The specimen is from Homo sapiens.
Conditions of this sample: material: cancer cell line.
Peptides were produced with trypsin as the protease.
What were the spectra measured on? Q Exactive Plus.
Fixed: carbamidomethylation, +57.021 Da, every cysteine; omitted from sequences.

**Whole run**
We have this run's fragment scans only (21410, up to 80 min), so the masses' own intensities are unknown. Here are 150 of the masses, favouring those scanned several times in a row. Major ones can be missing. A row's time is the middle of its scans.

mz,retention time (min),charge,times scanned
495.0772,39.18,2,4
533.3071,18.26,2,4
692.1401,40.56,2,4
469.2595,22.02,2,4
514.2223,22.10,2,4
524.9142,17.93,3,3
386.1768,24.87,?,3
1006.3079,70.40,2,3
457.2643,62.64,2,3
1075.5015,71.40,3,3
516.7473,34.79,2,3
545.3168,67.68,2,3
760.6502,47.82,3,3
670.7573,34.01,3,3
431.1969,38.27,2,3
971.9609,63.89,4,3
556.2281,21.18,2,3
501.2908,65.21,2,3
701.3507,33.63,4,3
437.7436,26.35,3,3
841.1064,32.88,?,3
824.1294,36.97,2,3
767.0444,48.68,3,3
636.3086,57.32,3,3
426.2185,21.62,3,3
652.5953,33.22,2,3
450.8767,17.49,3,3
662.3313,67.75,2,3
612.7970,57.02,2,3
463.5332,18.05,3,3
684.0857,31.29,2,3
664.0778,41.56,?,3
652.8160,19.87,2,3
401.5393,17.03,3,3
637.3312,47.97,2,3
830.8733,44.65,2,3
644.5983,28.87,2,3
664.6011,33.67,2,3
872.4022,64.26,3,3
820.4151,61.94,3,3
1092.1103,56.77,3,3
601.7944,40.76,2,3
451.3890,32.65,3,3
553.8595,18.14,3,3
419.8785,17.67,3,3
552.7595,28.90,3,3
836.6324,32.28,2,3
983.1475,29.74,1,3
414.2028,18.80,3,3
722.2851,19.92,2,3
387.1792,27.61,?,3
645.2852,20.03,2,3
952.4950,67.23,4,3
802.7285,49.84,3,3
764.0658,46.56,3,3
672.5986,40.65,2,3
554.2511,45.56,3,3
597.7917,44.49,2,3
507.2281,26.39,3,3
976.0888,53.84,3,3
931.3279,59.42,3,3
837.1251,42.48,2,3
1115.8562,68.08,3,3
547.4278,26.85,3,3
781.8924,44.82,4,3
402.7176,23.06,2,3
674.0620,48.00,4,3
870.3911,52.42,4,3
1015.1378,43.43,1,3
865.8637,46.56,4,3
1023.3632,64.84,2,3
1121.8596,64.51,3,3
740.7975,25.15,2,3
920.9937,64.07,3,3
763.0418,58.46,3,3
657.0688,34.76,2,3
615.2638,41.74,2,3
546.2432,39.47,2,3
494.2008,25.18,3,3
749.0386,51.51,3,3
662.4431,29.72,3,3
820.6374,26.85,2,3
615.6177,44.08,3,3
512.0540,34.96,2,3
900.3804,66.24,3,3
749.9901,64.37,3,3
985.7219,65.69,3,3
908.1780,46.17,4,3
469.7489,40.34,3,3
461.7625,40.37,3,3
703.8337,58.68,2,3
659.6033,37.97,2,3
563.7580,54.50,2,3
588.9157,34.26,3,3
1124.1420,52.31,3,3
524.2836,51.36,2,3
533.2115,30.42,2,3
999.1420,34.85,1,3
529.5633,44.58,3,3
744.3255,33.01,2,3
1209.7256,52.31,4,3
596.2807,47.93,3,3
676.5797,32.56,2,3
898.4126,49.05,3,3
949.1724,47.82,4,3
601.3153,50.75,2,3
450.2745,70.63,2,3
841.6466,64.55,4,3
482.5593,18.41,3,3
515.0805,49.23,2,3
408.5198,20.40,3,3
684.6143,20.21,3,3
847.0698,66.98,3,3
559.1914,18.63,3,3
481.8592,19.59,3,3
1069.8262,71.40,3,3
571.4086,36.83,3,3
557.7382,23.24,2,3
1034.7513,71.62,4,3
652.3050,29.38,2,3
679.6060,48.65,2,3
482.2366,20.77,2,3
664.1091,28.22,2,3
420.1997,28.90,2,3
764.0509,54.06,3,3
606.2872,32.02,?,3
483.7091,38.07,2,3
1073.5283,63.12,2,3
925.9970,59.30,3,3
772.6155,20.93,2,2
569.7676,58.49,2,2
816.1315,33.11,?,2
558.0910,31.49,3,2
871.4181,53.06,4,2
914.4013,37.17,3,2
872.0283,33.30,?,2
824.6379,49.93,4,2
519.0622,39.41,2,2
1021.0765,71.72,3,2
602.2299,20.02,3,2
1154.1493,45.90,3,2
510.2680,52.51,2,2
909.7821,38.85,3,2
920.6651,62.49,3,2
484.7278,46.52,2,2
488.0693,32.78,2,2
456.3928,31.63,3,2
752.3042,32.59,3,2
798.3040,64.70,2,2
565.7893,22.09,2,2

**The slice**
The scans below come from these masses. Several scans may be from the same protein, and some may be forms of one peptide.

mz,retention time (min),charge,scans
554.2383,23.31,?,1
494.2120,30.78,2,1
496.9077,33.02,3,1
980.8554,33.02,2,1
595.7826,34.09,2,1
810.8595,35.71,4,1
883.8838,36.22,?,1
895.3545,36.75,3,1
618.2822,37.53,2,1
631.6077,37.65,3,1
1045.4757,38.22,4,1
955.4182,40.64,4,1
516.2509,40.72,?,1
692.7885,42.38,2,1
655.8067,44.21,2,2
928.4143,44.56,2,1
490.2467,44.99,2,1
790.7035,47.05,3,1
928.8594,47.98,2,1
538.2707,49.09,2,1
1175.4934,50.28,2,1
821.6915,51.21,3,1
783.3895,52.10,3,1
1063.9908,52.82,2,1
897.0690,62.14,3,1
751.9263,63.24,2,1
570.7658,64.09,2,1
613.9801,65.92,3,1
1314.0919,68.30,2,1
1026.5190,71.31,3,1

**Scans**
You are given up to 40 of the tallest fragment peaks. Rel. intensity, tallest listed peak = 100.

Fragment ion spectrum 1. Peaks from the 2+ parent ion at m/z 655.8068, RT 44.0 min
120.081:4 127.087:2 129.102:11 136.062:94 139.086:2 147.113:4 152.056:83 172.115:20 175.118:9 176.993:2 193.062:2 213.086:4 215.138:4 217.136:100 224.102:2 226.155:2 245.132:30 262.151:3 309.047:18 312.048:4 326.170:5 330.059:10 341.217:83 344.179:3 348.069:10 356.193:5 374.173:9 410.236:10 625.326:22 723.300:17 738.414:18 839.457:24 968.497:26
Annotated peaks: none made
Sequences that fit: not identified

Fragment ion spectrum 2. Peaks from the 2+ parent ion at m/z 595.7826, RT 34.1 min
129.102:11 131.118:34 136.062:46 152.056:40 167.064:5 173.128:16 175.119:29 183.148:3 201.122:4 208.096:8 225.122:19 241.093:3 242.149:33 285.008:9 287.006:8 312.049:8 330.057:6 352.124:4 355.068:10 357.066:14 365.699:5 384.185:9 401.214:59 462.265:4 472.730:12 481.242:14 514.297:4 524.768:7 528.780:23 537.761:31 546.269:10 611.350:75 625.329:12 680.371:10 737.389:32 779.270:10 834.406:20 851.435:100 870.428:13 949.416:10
Annotated peaks: 175.119 y1, 401.214 y3, 514.297 y4, 611.350 y5, 949.416 y8, 242.149 b2, 384.185 y3-NH3, 680.371 y6-H3PO4, 737.389 y7-H3PO4, 851.435 y8-H3PO4, 225.122 b2-NH3
Sequences that fit: {"LQNGS[+79.9663]PLPER": 0.99}
Source protein: Methylcytosine dioxygenase TET2 (TET2, Q6N021)

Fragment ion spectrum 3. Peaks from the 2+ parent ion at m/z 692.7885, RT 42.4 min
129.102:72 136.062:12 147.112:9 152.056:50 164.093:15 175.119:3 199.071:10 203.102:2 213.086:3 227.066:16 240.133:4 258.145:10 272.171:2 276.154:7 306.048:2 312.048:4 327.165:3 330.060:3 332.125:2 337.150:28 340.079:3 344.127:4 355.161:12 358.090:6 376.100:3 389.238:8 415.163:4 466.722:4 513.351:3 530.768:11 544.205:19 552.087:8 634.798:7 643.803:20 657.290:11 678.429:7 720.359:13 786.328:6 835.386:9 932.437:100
Annotated peaks: 147.112 y1, 276.154 y2, 389.238 y3, 720.359 y6, 835.386 y7, 932.437 y8, 466.722 y8²⁺, 530.768 y9²⁺, 129.102 y1-H2O, 258.145 y2-H2O, 227.066 b2-H3PO4, 355.161 b3-H3PO4, 643.803 precursor-H3PO4²⁺, 213.086 PD internal, 332.125 MAE internal, 344.127 PDM internal, 415.163 PDMA internal, 544.205 PDMAE internal, 657.290 PDMAEI internal
Sequences that fit: {"[+42.0106]-S[+79.9663]DKPDMAEIEK": 0.99}
Source protein: Thymosin beta-4 (TMSB4X, P62328)

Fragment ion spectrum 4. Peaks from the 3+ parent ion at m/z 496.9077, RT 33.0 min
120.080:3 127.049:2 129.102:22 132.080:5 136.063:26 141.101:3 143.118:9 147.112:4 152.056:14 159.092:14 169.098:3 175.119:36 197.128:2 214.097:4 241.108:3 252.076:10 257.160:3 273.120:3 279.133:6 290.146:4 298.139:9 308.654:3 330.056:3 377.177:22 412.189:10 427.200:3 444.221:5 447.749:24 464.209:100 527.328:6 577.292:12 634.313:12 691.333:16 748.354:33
Annotated peaks: 175.119 y1, 290.146 y2, 377.177 y3, 464.209 y4, 577.292 y5, 634.313 y6, 691.333 y7, 748.354 y8, 444.221 b3, 273.120 y2-NH3, 308.654 y6-H2O²⁺, 427.200 b3-NH3, 141.101 PA-CO internal, 169.098 PA internal, 298.139 EPA internal, 159.092 immonium W
Sequences that fit: {"WKEPAEGGGLSSDR": 0.98}
Source protein: Rab11 family-interacting protein 1 (RAB11FIP1, Q6WKZ4)

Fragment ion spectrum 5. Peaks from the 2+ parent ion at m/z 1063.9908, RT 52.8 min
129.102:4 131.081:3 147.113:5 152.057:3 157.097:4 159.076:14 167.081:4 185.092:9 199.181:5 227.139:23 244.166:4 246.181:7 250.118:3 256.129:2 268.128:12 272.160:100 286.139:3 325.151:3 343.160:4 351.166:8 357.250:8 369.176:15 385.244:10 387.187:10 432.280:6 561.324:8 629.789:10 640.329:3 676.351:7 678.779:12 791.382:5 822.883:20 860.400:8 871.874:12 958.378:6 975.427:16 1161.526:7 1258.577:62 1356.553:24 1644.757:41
Annotated peaks: 147.113 y1, 246.181 y2, 432.280 y4, 561.324 y5, 676.351 y6, 791.382 y7, 958.378 y8, 1356.553 y12, 678.779 y12²⁺, 871.874 y16²⁺, 159.076 b2, 272.160 b3, 385.244 b4, 129.102 y1-H2O, 860.400 y8-H3PO4, 975.427 y9-H3PO4, 1161.526 y11-H3PO4, 1258.577 y12-H3PO4, 629.789 y12-H3PO4²⁺, 1644.757 y16-H3PO4, 822.883 y16-H3PO4²⁺, 131.081 a2, 244.166 a3, 357.250 a4, 157.097 PS-CO internal, 167.081 PS-H2O internal, 185.092 PS internal, 268.128 PST-H2O internal, 286.139 PST internal, 387.187 PSTT internal
Sequences that fit: {"SAIIPSTTPSVDS[+79.9663]DDESVVK": 0.99}
Source protein: Rab11 family-interacting protein 1 (RAB11FIP1, Q6WKZ4)

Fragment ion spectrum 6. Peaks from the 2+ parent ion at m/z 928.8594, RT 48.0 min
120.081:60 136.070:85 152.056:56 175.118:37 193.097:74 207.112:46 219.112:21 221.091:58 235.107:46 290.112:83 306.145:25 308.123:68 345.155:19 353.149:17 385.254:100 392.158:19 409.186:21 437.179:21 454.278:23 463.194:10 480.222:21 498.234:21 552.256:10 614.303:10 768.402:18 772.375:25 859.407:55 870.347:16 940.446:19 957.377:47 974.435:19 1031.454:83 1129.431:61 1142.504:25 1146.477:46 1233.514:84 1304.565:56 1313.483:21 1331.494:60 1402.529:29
Annotated peaks: 175.118 y1, 385.254 y3, 552.256 y4, 870.347 y7, 957.377 y8, 1129.431 y10, 1331.494 y12, 1402.529 y13, 221.091 b2, 308.123 b3, 454.278 y4-H3PO4, 614.303 y5-H3PO4, 772.375 y7-H3PO4, 859.407 y8-H3PO4, 974.435 y9-H3PO4, 1031.454 y10-H3PO4, 1146.477 y11-H3PO4, 1233.514 y12-H3PO4, 1313.483 y12-H2O, 290.112 b3-H2O, 437.179 b4-H2O, 193.097 a2, 207.112 SF-CO internal, 219.112 FA internal, 235.107 SF internal, 306.145 SFA internal, 120.081 immonium F
Sequences that fit: {"GYSFASDGDSGTCS[+79.9663]PLR": 0.99}
Source protein: Alpha-adducin (ADD1, P35611)

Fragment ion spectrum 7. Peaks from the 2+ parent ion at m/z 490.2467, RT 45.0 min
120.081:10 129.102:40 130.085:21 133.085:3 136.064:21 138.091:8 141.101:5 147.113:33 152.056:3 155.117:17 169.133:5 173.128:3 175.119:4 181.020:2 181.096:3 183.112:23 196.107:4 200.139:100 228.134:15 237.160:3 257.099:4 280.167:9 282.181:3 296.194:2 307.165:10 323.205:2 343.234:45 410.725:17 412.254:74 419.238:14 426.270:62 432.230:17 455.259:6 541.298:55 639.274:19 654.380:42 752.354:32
Annotated peaks: 147.113 y1, 343.234 y3, 639.274 y5, 752.354 y6, 228.134 b2, 129.102 y1-H2O, 130.085 y1-NH3, 426.270 y4-H3PO4, 541.298 y5-H3PO4, 654.380 y6-H3PO4, 323.205 b3-H2O, 200.139 a2
Sequences that fit: {"NLLDT[+79.9663]PVK": 0.90}
Source protein: Methylcytosine dioxygenase TET2 (TET2, Q6N021)

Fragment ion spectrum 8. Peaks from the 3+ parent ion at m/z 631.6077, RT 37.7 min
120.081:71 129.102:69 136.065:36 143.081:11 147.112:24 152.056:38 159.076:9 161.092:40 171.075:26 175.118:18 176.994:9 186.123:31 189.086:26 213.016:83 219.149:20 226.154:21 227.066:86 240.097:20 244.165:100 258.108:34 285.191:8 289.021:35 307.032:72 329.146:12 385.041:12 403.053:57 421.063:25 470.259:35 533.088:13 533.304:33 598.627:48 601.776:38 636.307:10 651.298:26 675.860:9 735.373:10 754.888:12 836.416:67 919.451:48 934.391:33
Annotated peaks: 147.112 y1, 244.165 y2, 470.259 y4, 934.391 y8, 189.086 b2, 129.102 y1-H2O, 226.154 y2-H2O, 836.416 y8-H3PO4, 601.776 y11-H3PO4²⁺, 171.075 b2-H2O, 258.108 b3-H2O, 329.146 b4-H2O, 161.092 a2, 285.191 VGK internal, 120.081 immonium F
Sequences that fit: {"TSSAFVGKT[+79.9663]PEAS[+79.9663]PEPK": 0.90}
Source protein: 26S proteasome non-ATPase regulatory subunit 1 (PSMD1, Q99460)

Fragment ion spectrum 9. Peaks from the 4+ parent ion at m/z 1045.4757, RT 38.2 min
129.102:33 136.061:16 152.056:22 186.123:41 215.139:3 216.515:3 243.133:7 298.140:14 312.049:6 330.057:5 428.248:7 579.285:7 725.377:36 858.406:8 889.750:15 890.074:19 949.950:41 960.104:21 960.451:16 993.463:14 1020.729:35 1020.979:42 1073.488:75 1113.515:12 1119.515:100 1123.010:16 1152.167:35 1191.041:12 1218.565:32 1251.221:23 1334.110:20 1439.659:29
Annotated peaks: 579.285 y9²⁺, 949.950 y16²⁺, 993.463 y17²⁺, 1073.488 y18²⁺, 1123.010 y19²⁺, 1334.110 y23²⁺, 889.750 y23³⁺, 1439.659 y25²⁺, 960.104 y25³⁺, 1152.167 y30³⁺, 1251.221 y33³⁺, 243.133 b2, 428.248 b4, 725.377 b7, 215.139 a2, 1020.979 precursor-H3PO4⁴⁺, 186.123 GK internal, 298.140 PEA internal
Sequences that fit: {"IEGKPEAPPSQS[+79.9663]PNPSTHVCSPSPMLSERPQNNCVNR": 0.70, "IEGKPEAPPS[+79.9663]QSPNPSTHVCSPSPMLSERPQNNCVNR": 0.20}
Positional isomers that this scan does not fully resolve.
Source protein: Methylcytosine dioxygenase TET2 (TET2, Q6N021)

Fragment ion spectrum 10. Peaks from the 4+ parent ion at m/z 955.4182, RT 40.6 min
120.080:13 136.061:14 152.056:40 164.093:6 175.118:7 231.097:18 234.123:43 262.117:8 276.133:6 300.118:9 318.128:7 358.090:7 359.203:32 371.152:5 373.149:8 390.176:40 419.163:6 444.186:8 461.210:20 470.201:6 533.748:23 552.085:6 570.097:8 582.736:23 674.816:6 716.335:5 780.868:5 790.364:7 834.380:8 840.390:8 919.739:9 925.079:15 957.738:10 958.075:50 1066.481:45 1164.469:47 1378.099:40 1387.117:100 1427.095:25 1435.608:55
Annotated peaks: 175.118 y1, 359.203 y3, 419.163 y7²⁺, 1164.469 y10, 582.736 y10²⁺, 957.738 y26³⁺, 262.117 b2, 390.176 b3, 461.210 b4, 834.380 b16²⁺, 840.390 y8-H3PO4, 1066.481 y10-H3PO4, 533.748 y10-H3PO4²⁺, 1387.117 y26-H3PO4²⁺, 1427.095 y26-H2O²⁺, 373.149 b3-NH3, 444.186 b4-NH3, 234.123 a2, 231.097 TE internal, 276.133 FQ internal, 300.118 TES-H2O internal, 318.128 TES internal, 120.080 immonium F
Sequences that fit: {"NFQAATESVPNSGNIHNGSLEQTEEPETSSHS[+79.9663]PSR": 0.55, "NFQAATESVPNSGNIHNGSLEQTEEPETS[+79.9663]SHSPSR": 0.15, "NFQAATESVPNSGNIHNGSLEQTEEPETSS[+79.9663]HSPSR": 0.10}
Positional isomers that this scan does not fully resolve.
Source protein: Protein FAM193A (FAM193A, P78312)

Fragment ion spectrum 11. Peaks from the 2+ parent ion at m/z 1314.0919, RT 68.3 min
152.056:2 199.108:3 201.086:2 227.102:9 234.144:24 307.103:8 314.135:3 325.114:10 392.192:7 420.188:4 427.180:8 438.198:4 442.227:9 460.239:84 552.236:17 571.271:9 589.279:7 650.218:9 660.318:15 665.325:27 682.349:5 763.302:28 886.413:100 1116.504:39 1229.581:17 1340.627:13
Annotated peaks: 234.144 y2, 460.239 y4, 589.279 y5, 660.318 y6, 886.413 y8, 1116.504 y10, 1229.581 y11, 442.227 y4-H2O, 571.271 y5-H2O, 1340.627 y12-NH3, 650.218 b6-NH3, 682.349 b7-H3PO4, 763.302 b7-NH3, 199.108 EP-CO internal, 201.086 EA internal, 227.102 EP internal, 314.135 PES internal, 427.180 EPEA internal
Sequences that fit: {"QGSS[+79.9663]LNLFEDVQITEPEAEPESK": 0.50, "QGS[+79.9663]SLNLFEDVQITEPEAEPESK": 0.40}
Positional isomers that this scan does not fully resolve.
Source protein: Rab11 family-interacting protein 1 (RAB11FIP1, Q6WKZ4)

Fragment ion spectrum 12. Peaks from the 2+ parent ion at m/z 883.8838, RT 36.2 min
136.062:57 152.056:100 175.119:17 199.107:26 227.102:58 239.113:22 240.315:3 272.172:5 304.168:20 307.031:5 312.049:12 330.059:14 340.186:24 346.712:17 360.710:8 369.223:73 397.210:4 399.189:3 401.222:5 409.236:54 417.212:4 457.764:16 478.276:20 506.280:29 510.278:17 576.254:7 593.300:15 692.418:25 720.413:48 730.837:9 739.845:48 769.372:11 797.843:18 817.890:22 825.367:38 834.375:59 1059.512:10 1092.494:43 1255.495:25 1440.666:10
Annotated peaks: 175.119 y1, 272.172 y2, 369.223 y3, 1255.495 y12, 797.843 y15²⁺, 399.189 b4
Sequences that fit: {"ATPELGSSENSASS[+79.9663]PPR": 0.50, "ATPELGSSENS[+79.9663]ASSPPR": 0.15, "ATPELGSS[+79.9663]ENSASSPPR": 0.10, "ATPELGSSENSAS[+79.9663]SPPR": 0.10}
Positional isomers that this scan does not fully resolve.
Source protein: Fanconi anemia group J protein (BRIP1, Q9BX63)

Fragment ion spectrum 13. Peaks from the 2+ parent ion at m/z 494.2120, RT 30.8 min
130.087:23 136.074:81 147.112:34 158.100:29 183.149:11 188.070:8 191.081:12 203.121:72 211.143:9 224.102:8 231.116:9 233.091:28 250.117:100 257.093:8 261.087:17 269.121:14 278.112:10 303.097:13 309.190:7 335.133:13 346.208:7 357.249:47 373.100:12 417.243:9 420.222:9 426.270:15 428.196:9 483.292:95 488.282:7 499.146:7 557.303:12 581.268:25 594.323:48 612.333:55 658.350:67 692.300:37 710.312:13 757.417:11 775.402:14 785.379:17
Annotated peaks: 147.112 y1, 357.249 y3, 581.268 y5, 710.312 y6, 278.112 b2, 130.087 y1-NH3, 426.270 y4-H3PO4, 483.292 y5-H3PO4, 612.333 y6-H3PO4, 692.300 y6-H2O, 775.402 y7-H3PO4, 261.087 b2-NH3, 250.117 a2, 183.149 PI-CO internal, 211.143 PI internal, 136.074 immonium Y
Sequences that fit: {"NYEGS[+79.9663]PIK": 0.99}
Source protein: Nucleophosmin (NPM1, P06748)

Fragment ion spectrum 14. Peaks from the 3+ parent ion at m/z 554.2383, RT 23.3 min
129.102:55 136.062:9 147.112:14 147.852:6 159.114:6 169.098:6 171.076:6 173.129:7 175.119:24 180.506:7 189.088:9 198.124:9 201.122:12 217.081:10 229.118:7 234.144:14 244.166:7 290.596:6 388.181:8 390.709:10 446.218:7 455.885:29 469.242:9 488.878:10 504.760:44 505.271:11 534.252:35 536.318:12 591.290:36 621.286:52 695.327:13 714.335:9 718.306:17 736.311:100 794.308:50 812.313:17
Annotated peaks: 147.112 y1, 234.144 y2, 534.252 y5, 621.286 y6, 736.311 y7, 812.313 b8, 129.102 y1-H2O, 718.306 y7-H2O, 198.124 b2-H2O, 469.242 b5-H3PO4, 714.335 b8-H3PO4, 794.308 b8-H2O, 171.076 ST-H2O internal, 173.129 SL-CO internal, 189.088 ST internal, 201.122 SL internal, 217.081 ES internal, 229.118 LD internal
Sequences that fit: {"KSS[+79.9663]PSTGSLDSGNESK": 0.50, "KS[+79.9663]SPSTGSLDSGNESK": 0.15, "KSSPS[+79.9663]TGSLDSGNESK": 0.15, "KSSPST[+79.9663]GSLDSGNESK": 0.05}
Positional isomers that this scan does not fully resolve.
Source protein: Arf-GAP with coiled-coil, ANK repeat and PH domain-containing protein 2 (ACAP2, Q15057)

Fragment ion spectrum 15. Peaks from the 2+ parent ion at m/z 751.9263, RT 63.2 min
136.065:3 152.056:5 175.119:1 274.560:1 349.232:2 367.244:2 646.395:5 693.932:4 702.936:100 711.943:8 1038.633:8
Annotated peaks: 175.119 y1, 367.244 b3, 1038.633 y10-H3PO4, 349.232 b3-H2O, 646.395 b6-H2O, 702.936 precursor-H3PO4²⁺
Sequences that fit: {"IPRPLSLIGS[+79.9663]TLR": 0.30, "IPRPLS[+79.9663]LIGSTLR": 0.15, "IPRPLSLIGST[+79.9663]LR": 0.15}
Positional isomers that this scan does not fully resolve.
Source protein: Dedicator of cytokinesis protein 10 (DOCK10, Q96BY6), if the peptide is right

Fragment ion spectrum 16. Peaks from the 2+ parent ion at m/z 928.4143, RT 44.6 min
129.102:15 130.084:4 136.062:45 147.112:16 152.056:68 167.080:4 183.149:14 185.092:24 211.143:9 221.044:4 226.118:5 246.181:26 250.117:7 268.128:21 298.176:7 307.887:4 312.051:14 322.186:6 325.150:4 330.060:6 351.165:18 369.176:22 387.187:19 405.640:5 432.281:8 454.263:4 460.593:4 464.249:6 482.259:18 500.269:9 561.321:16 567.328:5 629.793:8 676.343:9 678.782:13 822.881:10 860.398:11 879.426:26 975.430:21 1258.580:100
Relative to scan 5, the neutral mass is about 271.15 Da lighter. Shared peaks include scan 5's y1, y2, y4, y5, y6 and y12²⁺.
Annotated peaks: 147.112 y1, 246.181 y2, 432.281 y4, 561.321 y5, 676.343 y6, 678.782 y12²⁺, 211.143 b2, 298.176 b3, 500.269 b5, 129.102 y1-H2O, 130.084 y1-NH3, 860.398 y8-H3PO4, 975.430 y9-H3PO4, 1258.580 y12-H3PO4, 629.793 y12-H3PO4²⁺, 822.881 y16-H3PO4²⁺, 482.259 b5-H2O, 183.149 a2, 879.426 precursor-H3PO4²⁺, 167.080 PS-H2O internal, 185.092 PS internal, 387.187 PSTT internal
Sequences that fit: {"IPSTTPSVDS[+79.9663]DDESVVK": 0.95}
Source protein: Rab11 family-interacting protein 1 (RAB11FIP1, Q6WKZ4)

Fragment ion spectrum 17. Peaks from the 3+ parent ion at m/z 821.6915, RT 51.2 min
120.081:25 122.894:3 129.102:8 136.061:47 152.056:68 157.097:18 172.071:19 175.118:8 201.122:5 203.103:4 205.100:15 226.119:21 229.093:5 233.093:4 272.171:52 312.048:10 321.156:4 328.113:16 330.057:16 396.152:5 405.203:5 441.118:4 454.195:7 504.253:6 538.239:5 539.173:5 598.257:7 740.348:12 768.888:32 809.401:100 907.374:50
Annotated peaks: none made
Sequences that fit: no peptide assigned

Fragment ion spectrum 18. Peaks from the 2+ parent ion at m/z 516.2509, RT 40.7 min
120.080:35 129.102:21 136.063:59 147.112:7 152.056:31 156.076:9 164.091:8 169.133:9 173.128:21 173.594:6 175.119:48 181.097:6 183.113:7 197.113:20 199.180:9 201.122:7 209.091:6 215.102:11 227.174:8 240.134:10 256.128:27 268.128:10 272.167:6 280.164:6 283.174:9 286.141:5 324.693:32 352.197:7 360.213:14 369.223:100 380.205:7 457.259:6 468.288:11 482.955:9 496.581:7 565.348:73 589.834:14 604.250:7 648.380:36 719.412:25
Annotated peaks: 175.119 y1, 272.167 y2, 369.223 y3, 468.288 y4, 565.348 y5, 283.174 y5²⁺, 215.102 b2, 286.141 b3, 352.197 y3-NH3, 648.380 y6-H3PO4, 324.693 y6-H3PO4²⁺, 719.412 y7-H3PO4, 360.213 y7-H3PO4²⁺, 268.128 b3-H2O
Sequences that fit: {"[+42.0106]-ATAT[+79.9663]PVPPR": 0.99}
Source protein: Lamin-B1 (LMNB1, P20700)

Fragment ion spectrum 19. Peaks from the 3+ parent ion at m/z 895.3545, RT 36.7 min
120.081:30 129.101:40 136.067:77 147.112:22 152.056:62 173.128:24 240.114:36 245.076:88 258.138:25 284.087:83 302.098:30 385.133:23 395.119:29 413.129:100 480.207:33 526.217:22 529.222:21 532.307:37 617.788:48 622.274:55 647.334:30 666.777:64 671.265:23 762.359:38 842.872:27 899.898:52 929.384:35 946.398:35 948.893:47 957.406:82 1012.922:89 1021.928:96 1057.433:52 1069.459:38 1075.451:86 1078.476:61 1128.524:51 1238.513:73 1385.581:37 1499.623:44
Annotated peaks: 147.112 y1, 532.307 y4, 647.334 y5, 762.359 y6, 302.098 b3, 129.101 y1-H2O, 1075.451 y9-H3PO4, 1238.513 y10-H3PO4, 1385.581 y11-H3PO4, 1499.623 y12-H3PO4, 842.872 y14-H3PO4²⁺, 899.898 y15-H3PO4²⁺, 957.406 y16-H3PO4²⁺, 1021.928 y17-H3PO4²⁺, 1078.476 y18-H3PO4²⁺, 284.087 b3-H2O, 413.129 b4-H2O, 526.217 b5-H2O, 245.076 DE internal, 120.081 immonium F
Sequences that fit: {"EGDELEDNGKNFYES[+79.9663]DDDQKEK": 0.99}
Source protein: AP-3 complex subunit beta-1 (AP3B1, O00203)

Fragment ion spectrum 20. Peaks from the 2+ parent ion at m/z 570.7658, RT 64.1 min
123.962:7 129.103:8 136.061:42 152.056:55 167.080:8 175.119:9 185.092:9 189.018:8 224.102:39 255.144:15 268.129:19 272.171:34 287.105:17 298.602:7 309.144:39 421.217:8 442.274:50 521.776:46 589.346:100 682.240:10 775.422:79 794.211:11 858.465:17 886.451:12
Annotated peaks: 175.119 y1, 272.171 y2, 442.274 y4, 589.346 y5, 775.422 y6, 255.144 y2-NH3, 858.465 y7-H2O, 167.080 b2-H3PO4, 268.129 b3-H3PO4, 521.776 precursor-H3PO4²⁺
Sequences that fit: {"S[+79.9663]PTWFGIPR": 0.60, "SPT[+79.9663]WFGIPR": 0.40}
Positional isomers that this scan does not fully resolve.
Source protein: General transcription factor II-I (GTF2I, P78347)

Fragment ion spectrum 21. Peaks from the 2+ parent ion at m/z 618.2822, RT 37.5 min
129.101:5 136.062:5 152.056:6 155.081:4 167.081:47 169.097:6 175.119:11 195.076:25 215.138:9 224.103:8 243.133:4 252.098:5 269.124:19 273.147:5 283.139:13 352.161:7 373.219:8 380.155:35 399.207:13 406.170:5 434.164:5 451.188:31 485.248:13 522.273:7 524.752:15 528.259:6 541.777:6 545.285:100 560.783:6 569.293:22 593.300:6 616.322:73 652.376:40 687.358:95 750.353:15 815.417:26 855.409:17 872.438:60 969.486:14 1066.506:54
Annotated peaks: 175.119 y1, 545.285 y5, 616.322 y6, 687.358 y7, 815.417 y8, 872.438 y9, 969.486 y10, 485.248 y10²⁺, 528.259 y5-NH3, 855.409 y9-NH3, 169.097 b2-H3PO4, 593.300 b7-H3PO4, 569.293 precursor-H3PO4²⁺, 155.081 PG internal, 283.139 PGQ internal
Sequences that fit: {"VS[+79.9663]PGQAAPAMAR": 0.99}
Source protein: Tonsoku-like protein (TONSL, Q96HA7)

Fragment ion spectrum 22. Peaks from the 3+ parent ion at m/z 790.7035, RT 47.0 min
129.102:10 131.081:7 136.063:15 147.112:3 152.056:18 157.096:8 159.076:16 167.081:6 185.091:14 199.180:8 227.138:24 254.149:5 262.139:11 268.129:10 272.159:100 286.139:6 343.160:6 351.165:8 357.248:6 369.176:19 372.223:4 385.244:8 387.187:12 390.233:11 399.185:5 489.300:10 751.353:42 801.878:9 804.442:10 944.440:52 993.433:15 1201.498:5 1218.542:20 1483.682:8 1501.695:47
Relative to scan 5, this peptide measures about 243.12 Da heavier. Shared peaks include scan 5's b2, b3, b4 and y1. Shifted by that mass, divided by the ion's charge: scan 5's y2 to 489.300 (y4 here), y5 to 804.442 (y7 here), y8 to 1201.498 (y10 here), y16²⁺ to 993.433 (y18²⁺ here).
Annotated peaks: 147.112 y1, 262.139 y2, 390.233 y3, 489.300 y4, 804.442 y7, 1201.498 y10, 993.433 y18²⁺, 159.076 b2, 272.159 b3, 385.244 b4, 129.102 y1-H2O, 372.223 y3-H2O, 1218.542 y11-H3PO4, 1501.695 y14-H3PO4, 751.353 y14-H3PO4²⁺, 801.878 y15-H3PO4²⁺, 944.440 y18-H3PO4²⁺, 254.149 b3-H2O, 131.081 a2, 357.248 a4, 157.096 PS-CO internal, 167.081 PS-H2O internal, 185.091 PS internal, 268.129 PST-H2O internal, 286.139 PST internal, 387.187 PSTT internal, 399.185 PSVD internal
Sequences that fit: {"SAIIPSTTPSVDS[+79.9663]DDESVVKDK": 0.85, "SAIIPSTTPSVDSDDES[+79.9663]VVKDK": 0.10}
Positional isomers that this scan does not fully resolve.
Source protein: Rab11 family-interacting protein 1 (RAB11FIP1, Q6WKZ4)

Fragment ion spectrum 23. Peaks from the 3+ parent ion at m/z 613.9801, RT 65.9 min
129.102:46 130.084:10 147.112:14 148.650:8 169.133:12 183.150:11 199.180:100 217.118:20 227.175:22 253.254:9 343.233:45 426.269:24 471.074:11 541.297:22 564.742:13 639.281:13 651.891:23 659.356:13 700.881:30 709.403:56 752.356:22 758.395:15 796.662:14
Compared with scan 7, the neutral mass is about 860.44 Da heavier. The peaks in common include that scan's y1, y3 and y6.
Annotated peaks: 147.112 y1, 343.233 y3, 752.356 y6, 659.356 y11²⁺, 227.175 b2, 129.102 y1-H2O, 130.084 y1-NH3, 426.269 y4-H3PO4, 541.297 y5-H3PO4, 700.881 y12-H3PO4²⁺, 758.395 y13-H3PO4²⁺, 199.180 a2
Sequences that fit: {"LLDT[+79.9663]PIKNLLDT[+79.9663]PVK": 0.99}
Source protein: Methylcytosine dioxygenase TET2 (TET2, Q6N021)

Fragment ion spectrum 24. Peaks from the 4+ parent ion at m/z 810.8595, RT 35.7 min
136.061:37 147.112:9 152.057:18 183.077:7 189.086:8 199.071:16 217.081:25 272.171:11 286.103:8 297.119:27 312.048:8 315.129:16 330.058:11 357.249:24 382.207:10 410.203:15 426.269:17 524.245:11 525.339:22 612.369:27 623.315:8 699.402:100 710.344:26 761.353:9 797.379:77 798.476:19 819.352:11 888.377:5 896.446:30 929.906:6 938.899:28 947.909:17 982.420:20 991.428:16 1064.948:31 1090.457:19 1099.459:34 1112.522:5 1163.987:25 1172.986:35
Annotated peaks: 147.112 y1, 357.249 y3, 524.245 y4, 623.315 y5, 710.344 y6, 797.379 y7, 896.446 y8, 1112.522 y10, 315.129 b3, 819.352 b14²⁺, 1064.948 b19²⁺, 1172.986 b21²⁺, 426.269 y4-H3PO4, 525.339 y5-H3PO4, 612.369 y6-H3PO4, 699.402 y7-H3PO4, 798.476 y8-H3PO4, 183.077 b2-H2O, 297.119 b3-H2O, 410.203 b4-H2O, 947.909 b17-H2O²⁺, 991.428 b18-H2O²⁺, 1099.459 b20-H2O²⁺, 1163.987 b21-H2O²⁺, 189.086 ST internal, 199.071 SE-H2O internal, 217.081 SE internal
Sequences that fit: {"EANLQQNEEKNHSDSSTSESEVSSVS[+79.9663]PLK": 0.90}
Source protein: Serine/threonine-protein phosphatase 4 regulatory subunit 2 (PPP4R2, Q9NY27)

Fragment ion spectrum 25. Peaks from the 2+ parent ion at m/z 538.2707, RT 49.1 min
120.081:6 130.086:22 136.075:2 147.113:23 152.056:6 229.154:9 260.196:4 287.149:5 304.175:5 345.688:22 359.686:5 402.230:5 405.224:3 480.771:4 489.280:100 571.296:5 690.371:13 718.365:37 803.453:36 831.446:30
Annotated peaks: 147.113 y1, 260.196 y2, 304.175 b2, 405.224 b3, 130.086 y1-NH3, 287.149 b2-NH3, 571.296 b5-H3PO4, 718.365 b6-H3PO4, 359.686 b6-H3PO4²⁺, 831.446 b7-H3PO4, 489.280 precursor-H3PO4²⁺, 120.081 immonium F
Sequences that fit: {"FRTPS[+79.9663]FLK": 0.75, "FRT[+79.9663]PSFLK": 0.15}
Positional isomers that this scan does not fully resolve.
Source protein: Alpha-adducin (ADD1, P35611) (or a close relative)

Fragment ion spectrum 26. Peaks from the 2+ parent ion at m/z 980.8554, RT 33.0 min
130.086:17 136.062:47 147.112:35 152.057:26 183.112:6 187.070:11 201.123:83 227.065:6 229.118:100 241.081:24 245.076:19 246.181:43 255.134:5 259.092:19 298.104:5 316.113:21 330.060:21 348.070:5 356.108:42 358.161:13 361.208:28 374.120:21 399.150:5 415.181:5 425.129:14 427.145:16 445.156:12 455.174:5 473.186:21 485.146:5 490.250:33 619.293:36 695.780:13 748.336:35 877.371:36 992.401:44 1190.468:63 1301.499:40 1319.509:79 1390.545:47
Annotated peaks: 147.112 y1, 246.181 y2, 361.208 y3, 490.250 y4, 619.293 y5, 748.336 y6, 877.371 y7, 992.401 y8, 229.118 b2, 358.161 b3, 473.186 b4, 130.086 y1-NH3, 1190.468 y10-H3PO4, 1319.509 y11-H3PO4, 1390.545 y12-H3PO4, 695.780 y12-H3PO4²⁺, 455.174 b4-H2O, 201.123 a2, 187.070 DA internal, 227.065 ED-H2O internal, 241.081 EE-H2O internal, 245.076 ED internal, 259.092 EE internal, 298.104 EDA-H2O internal, 316.113 EDA internal, 356.108 EED-H2O internal, 374.120 EED internal, 445.156 EEDA internal
Sequences that fit: {"VEEDAES[+79.9663]EDEEEEDVK": 0.99}
Source protein: Nucleophosmin (NPM1, P06748)

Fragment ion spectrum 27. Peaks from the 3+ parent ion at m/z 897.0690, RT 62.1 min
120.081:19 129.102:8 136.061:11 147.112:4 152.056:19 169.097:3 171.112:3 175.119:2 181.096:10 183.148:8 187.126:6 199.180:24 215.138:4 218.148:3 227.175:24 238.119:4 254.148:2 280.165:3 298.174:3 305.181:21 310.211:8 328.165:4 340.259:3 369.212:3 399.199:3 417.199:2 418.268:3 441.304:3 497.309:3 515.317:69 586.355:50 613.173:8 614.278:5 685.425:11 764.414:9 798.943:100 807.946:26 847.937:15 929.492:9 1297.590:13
Annotated peaks: 147.112 y1, 218.148 y2, 305.181 y3, 418.268 y4, 515.317 y5, 586.355 y6, 685.425 y7, 929.492 y9, 227.175 b2, 340.259 b3, 441.304 b4, 129.102 y1-H2O, 497.309 y5-H2O, 199.180 a2, 169.097 AP internal, 171.112 VA internal, 215.138 LT internal, 280.165 PLS-H2O internal, 298.174 PLS internal, 369.212 APLS internal, 417.199 LTDS internal, 120.081 immonium F
Sequences that fit: {"LILTDSGSAPTFCS[+79.9663]DDEDVAPLSAK": 0.45, "LILTDSGS[+79.9663]APTFCSDDEDVAPLSAK": 0.20, "LILTDS[+79.9663]GSAPTFCSDDEDVAPLSAK": 0.10, "LILTDSGSAPT[+79.9663]FCSDDEDVAPLSAK": 0.10}
Positional isomers that this scan does not fully resolve.
Source protein: Protein FAM193A (FAM193A, P78312)

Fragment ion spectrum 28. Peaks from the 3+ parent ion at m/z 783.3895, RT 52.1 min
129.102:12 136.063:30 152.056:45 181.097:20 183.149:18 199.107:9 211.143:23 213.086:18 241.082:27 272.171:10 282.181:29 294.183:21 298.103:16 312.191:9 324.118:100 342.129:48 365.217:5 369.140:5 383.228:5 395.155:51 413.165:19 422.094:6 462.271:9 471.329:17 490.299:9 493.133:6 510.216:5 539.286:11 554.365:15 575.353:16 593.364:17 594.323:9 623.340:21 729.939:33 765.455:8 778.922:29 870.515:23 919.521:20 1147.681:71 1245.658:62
Annotated peaks: 471.329 y4, 539.286 y9²⁺, 1245.658 y11, 623.340 y11²⁺, 778.922 y14²⁺, 919.521 y17²⁺, 129.102 y1-H2O, 554.365 y5-H3PO4, 490.299 y9-H3PO4²⁺, 1147.681 y11-H3PO4, 729.939 y14-H3PO4²⁺, 765.455 y15-H3PO4²⁺, 870.515 y17-H3PO4²⁺, 241.082 b2-H3PO4, 342.129 b3-H3PO4, 422.094 b3-H2O, 413.165 b4-H3PO4, 493.133 b4-H2O, 510.216 b5-H3PO4, 181.097 PT-H2O internal, 183.149 PL-CO internal, 199.107 PT internal, 211.143 PL internal, 282.181 APL internal, 294.183 PTI-H2O internal, 312.191 PTI internal, 383.228 TAPL internal, 593.364 PLAPTI internal, 594.323 PAPAEK internal
Sequences that fit: {"[+42.0106]-S[+79.9663]ETAPLAPTIPAPAEKT[+79.9663]PVKK": 0.95}
Source protein: Histone H1.3 (H1-3, P16402)

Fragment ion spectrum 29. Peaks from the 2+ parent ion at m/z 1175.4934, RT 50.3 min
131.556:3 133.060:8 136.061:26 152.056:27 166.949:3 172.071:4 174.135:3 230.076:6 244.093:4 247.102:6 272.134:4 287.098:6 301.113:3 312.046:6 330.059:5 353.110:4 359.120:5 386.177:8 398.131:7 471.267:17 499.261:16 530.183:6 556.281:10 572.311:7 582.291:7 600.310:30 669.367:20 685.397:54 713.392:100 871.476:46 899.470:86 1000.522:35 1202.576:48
Annotated peaks: 133.060 y1, 247.102 y2, 272.134 b2, 386.177 b3, 499.261 b4, 600.310 b5, 713.392 b6, 899.470 b7, 1000.522 b8, 1202.576 b10, 230.076 y2-NH3, 287.098 y3-NH3, 530.183 y6-NH3, 471.267 a4, 572.311 a5, 685.397 a6, 871.476 a7, 172.071 GN internal, 244.093 DQ internal, 301.113 EGN internal, 359.120 QDD internal
Sequences that fit: {"RDNLTLWTSDQQDDDGGEGNN": 0.99}
Source protein: 14-3-3 protein gamma (YWHAG, P61981)

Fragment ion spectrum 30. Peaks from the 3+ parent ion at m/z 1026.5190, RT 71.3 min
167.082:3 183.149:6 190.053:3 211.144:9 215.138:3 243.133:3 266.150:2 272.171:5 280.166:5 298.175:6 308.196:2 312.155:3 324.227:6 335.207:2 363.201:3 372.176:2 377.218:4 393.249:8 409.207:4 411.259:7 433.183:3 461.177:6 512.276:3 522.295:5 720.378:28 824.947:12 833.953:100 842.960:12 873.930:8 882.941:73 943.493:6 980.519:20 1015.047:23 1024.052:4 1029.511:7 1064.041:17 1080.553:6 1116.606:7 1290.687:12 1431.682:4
Annotated peaks: 272.171 y2, 943.493 y8, 1080.553 y9, 1290.687 y11, 882.941 y15²⁺, 243.133 b2, 363.201 y6-NH3²⁺, 833.953 y15-H3PO4²⁺, 873.930 y15-H2O²⁺, 1064.041 y19-H3PO4²⁺, 312.155 b3-H2O, 409.207 b4-H2O, 522.295 b5-H2O, 215.138 a2, 183.149 PL-CO internal, 211.144 PL internal, 280.166 LSP-H2O internal, 298.175 LSP internal, 308.196 PPL internal, 324.227 PLI internal, 411.259 LSPL internal, 461.177 PS[+79.9663]PV internal
Sequences that fit: {"ELSPLISLPS[+79.9663]PVPPLS[+79.9663]PIHSNQQTLPR": 0.50, "ELS[+79.9663]PLISLPSPVPPLS[+79.9663]PIHSNQQTLPR": 0.30, "ELSPLIS[+79.9663]LPSPVPPLS[+79.9663]PIHSNQQTLPR": 0.10}
Positional isomers that this scan does not fully resolve.
Source protein: AF4/FMR2 family member 1 (AFF1, P51825)

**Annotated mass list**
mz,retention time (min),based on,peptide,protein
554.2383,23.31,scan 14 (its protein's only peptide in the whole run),KSS[+79.9663]PSTGSLDSGNESK (site uncertain),ACAP2 (rests on one peptide)
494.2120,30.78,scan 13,NYEGS[+79.9663]PIK,NPM1
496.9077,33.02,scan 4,WKEPAEGGGLSSDR,RAB11FIP1
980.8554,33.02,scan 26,VEEDAES[+79.9663]EDEEEEDVK,NPM1
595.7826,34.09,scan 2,LQNGS[+79.9663]PLPER,TET2
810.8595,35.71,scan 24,EANLQQNEEKNHSDSSTSESEVSSVS[+79.9663]PLK,PPP4R2
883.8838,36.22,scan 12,ATPELGSSENSASS[+79.9663]PPR (site uncertain),BRIP1
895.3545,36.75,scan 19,EGDELEDNGKNFYES[+79.9663]DDDQKEK,AP3B1
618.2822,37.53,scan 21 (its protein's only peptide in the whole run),VS[+79.9663]PGQAAPAMAR,TONSL (rests on one peptide)
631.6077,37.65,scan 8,TSSAFVGKT[+79.9663]PEAS[+79.9663]PEPK,PSMD1
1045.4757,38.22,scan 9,IEGKPEAPPSQS[+79.9663]PNPSTHVCSPSPMLSERPQNNCVNR (site uncertain),TET2
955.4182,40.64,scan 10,NFQAATESVPNSGNIHNGSLEQTEEPETSSHS[+79.9663]PSR (site uncertain),FAM193A
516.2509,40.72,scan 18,[+42.0106]-ATAT[+79.9663]PVPPR,LMNB1
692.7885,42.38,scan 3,[+42.0106]-S[+79.9663]DKPDMAEIEK,TMSB4X
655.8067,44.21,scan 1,unknown,-
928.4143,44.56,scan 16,IPSTTPSVDS[+79.9663]DDESVVK,RAB11FIP1
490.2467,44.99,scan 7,NLLDT[+79.9663]PVK,TET2
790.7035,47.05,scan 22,SAIIPSTTPSVDS[+79.9663]DDESVVKDK (site uncertain),RAB11FIP1
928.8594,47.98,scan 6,GYSFASDGDSGTCS[+79.9663]PLR,ADD1
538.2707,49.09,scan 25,FRTPS[+79.9663]FLK (site uncertain),ADD1 (or a close relative)
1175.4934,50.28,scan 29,RDNLTLWTSDQQDDDGGEGNN,YWHAG
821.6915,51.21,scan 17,unknown,-
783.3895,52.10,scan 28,[+42.0106]-S[+79.9663]ETAPLAPTIPAPAEKT[+79.9663]PVKK,H1-3
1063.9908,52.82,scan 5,SAIIPSTTPSVDS[+79.9663]DDESVVK,RAB11FIP1
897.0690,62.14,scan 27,LILTDSGSAPTFCS[+79.9663]DDEDVAPLSAK (site uncertain),FAM193A
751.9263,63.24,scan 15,IPRPLSLIGS[+79.9663]TLR (only a guess),"DOCK10, if the peptide is right"
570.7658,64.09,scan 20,S[+79.9663]PTWFGIPR (site uncertain),GTF2I
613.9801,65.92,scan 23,LLDT[+79.9663]PIKNLLDT[+79.9663]PVK,TET2
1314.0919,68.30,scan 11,QGSS[+79.9663]LNLFEDVQITEPEAEPESK (site uncertain),RAB11FIP1
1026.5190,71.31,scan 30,ELSPLISLPS[+79.9663]PVPPLS[+79.9663]PIHSNQQTLPR (site uncertain),AFF1

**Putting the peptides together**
- Scans 2, 7, 9 and 23: 4 peptides of Methylcytosine dioxygenase TET2 (TET2, Q6N021). These scans cover residues 34-43, 451-487 and 1111-1125 of its 2002 residues.
- Scans 4, 5, 11, 16 and 22: 5 peptides of Rab11 family-interacting protein 1 (RAB11FIP1, Q6WKZ4). These scans cover residues 190-211, 366-379 and 498-520 of its 1283 residues.
- Scans 6 and 25: 2 peptides of Alpha-adducin (ADD1, P35611). These scans cover residues 418-434 and 722-729 of its 737 residues. 1 of the peptides could also come from a close relative.
- Scans 10 and 27: 2 peptides of Protein FAM193A (FAM193A, P78312). These scans cover residues 280-304 and 954-988 of its 1265 residues.
- Scans 13 and 26: 2 peptides of Nucleophosmin (NPM1, P06748). These scans cover residues 66-73 and 119-134 of its 294 residues.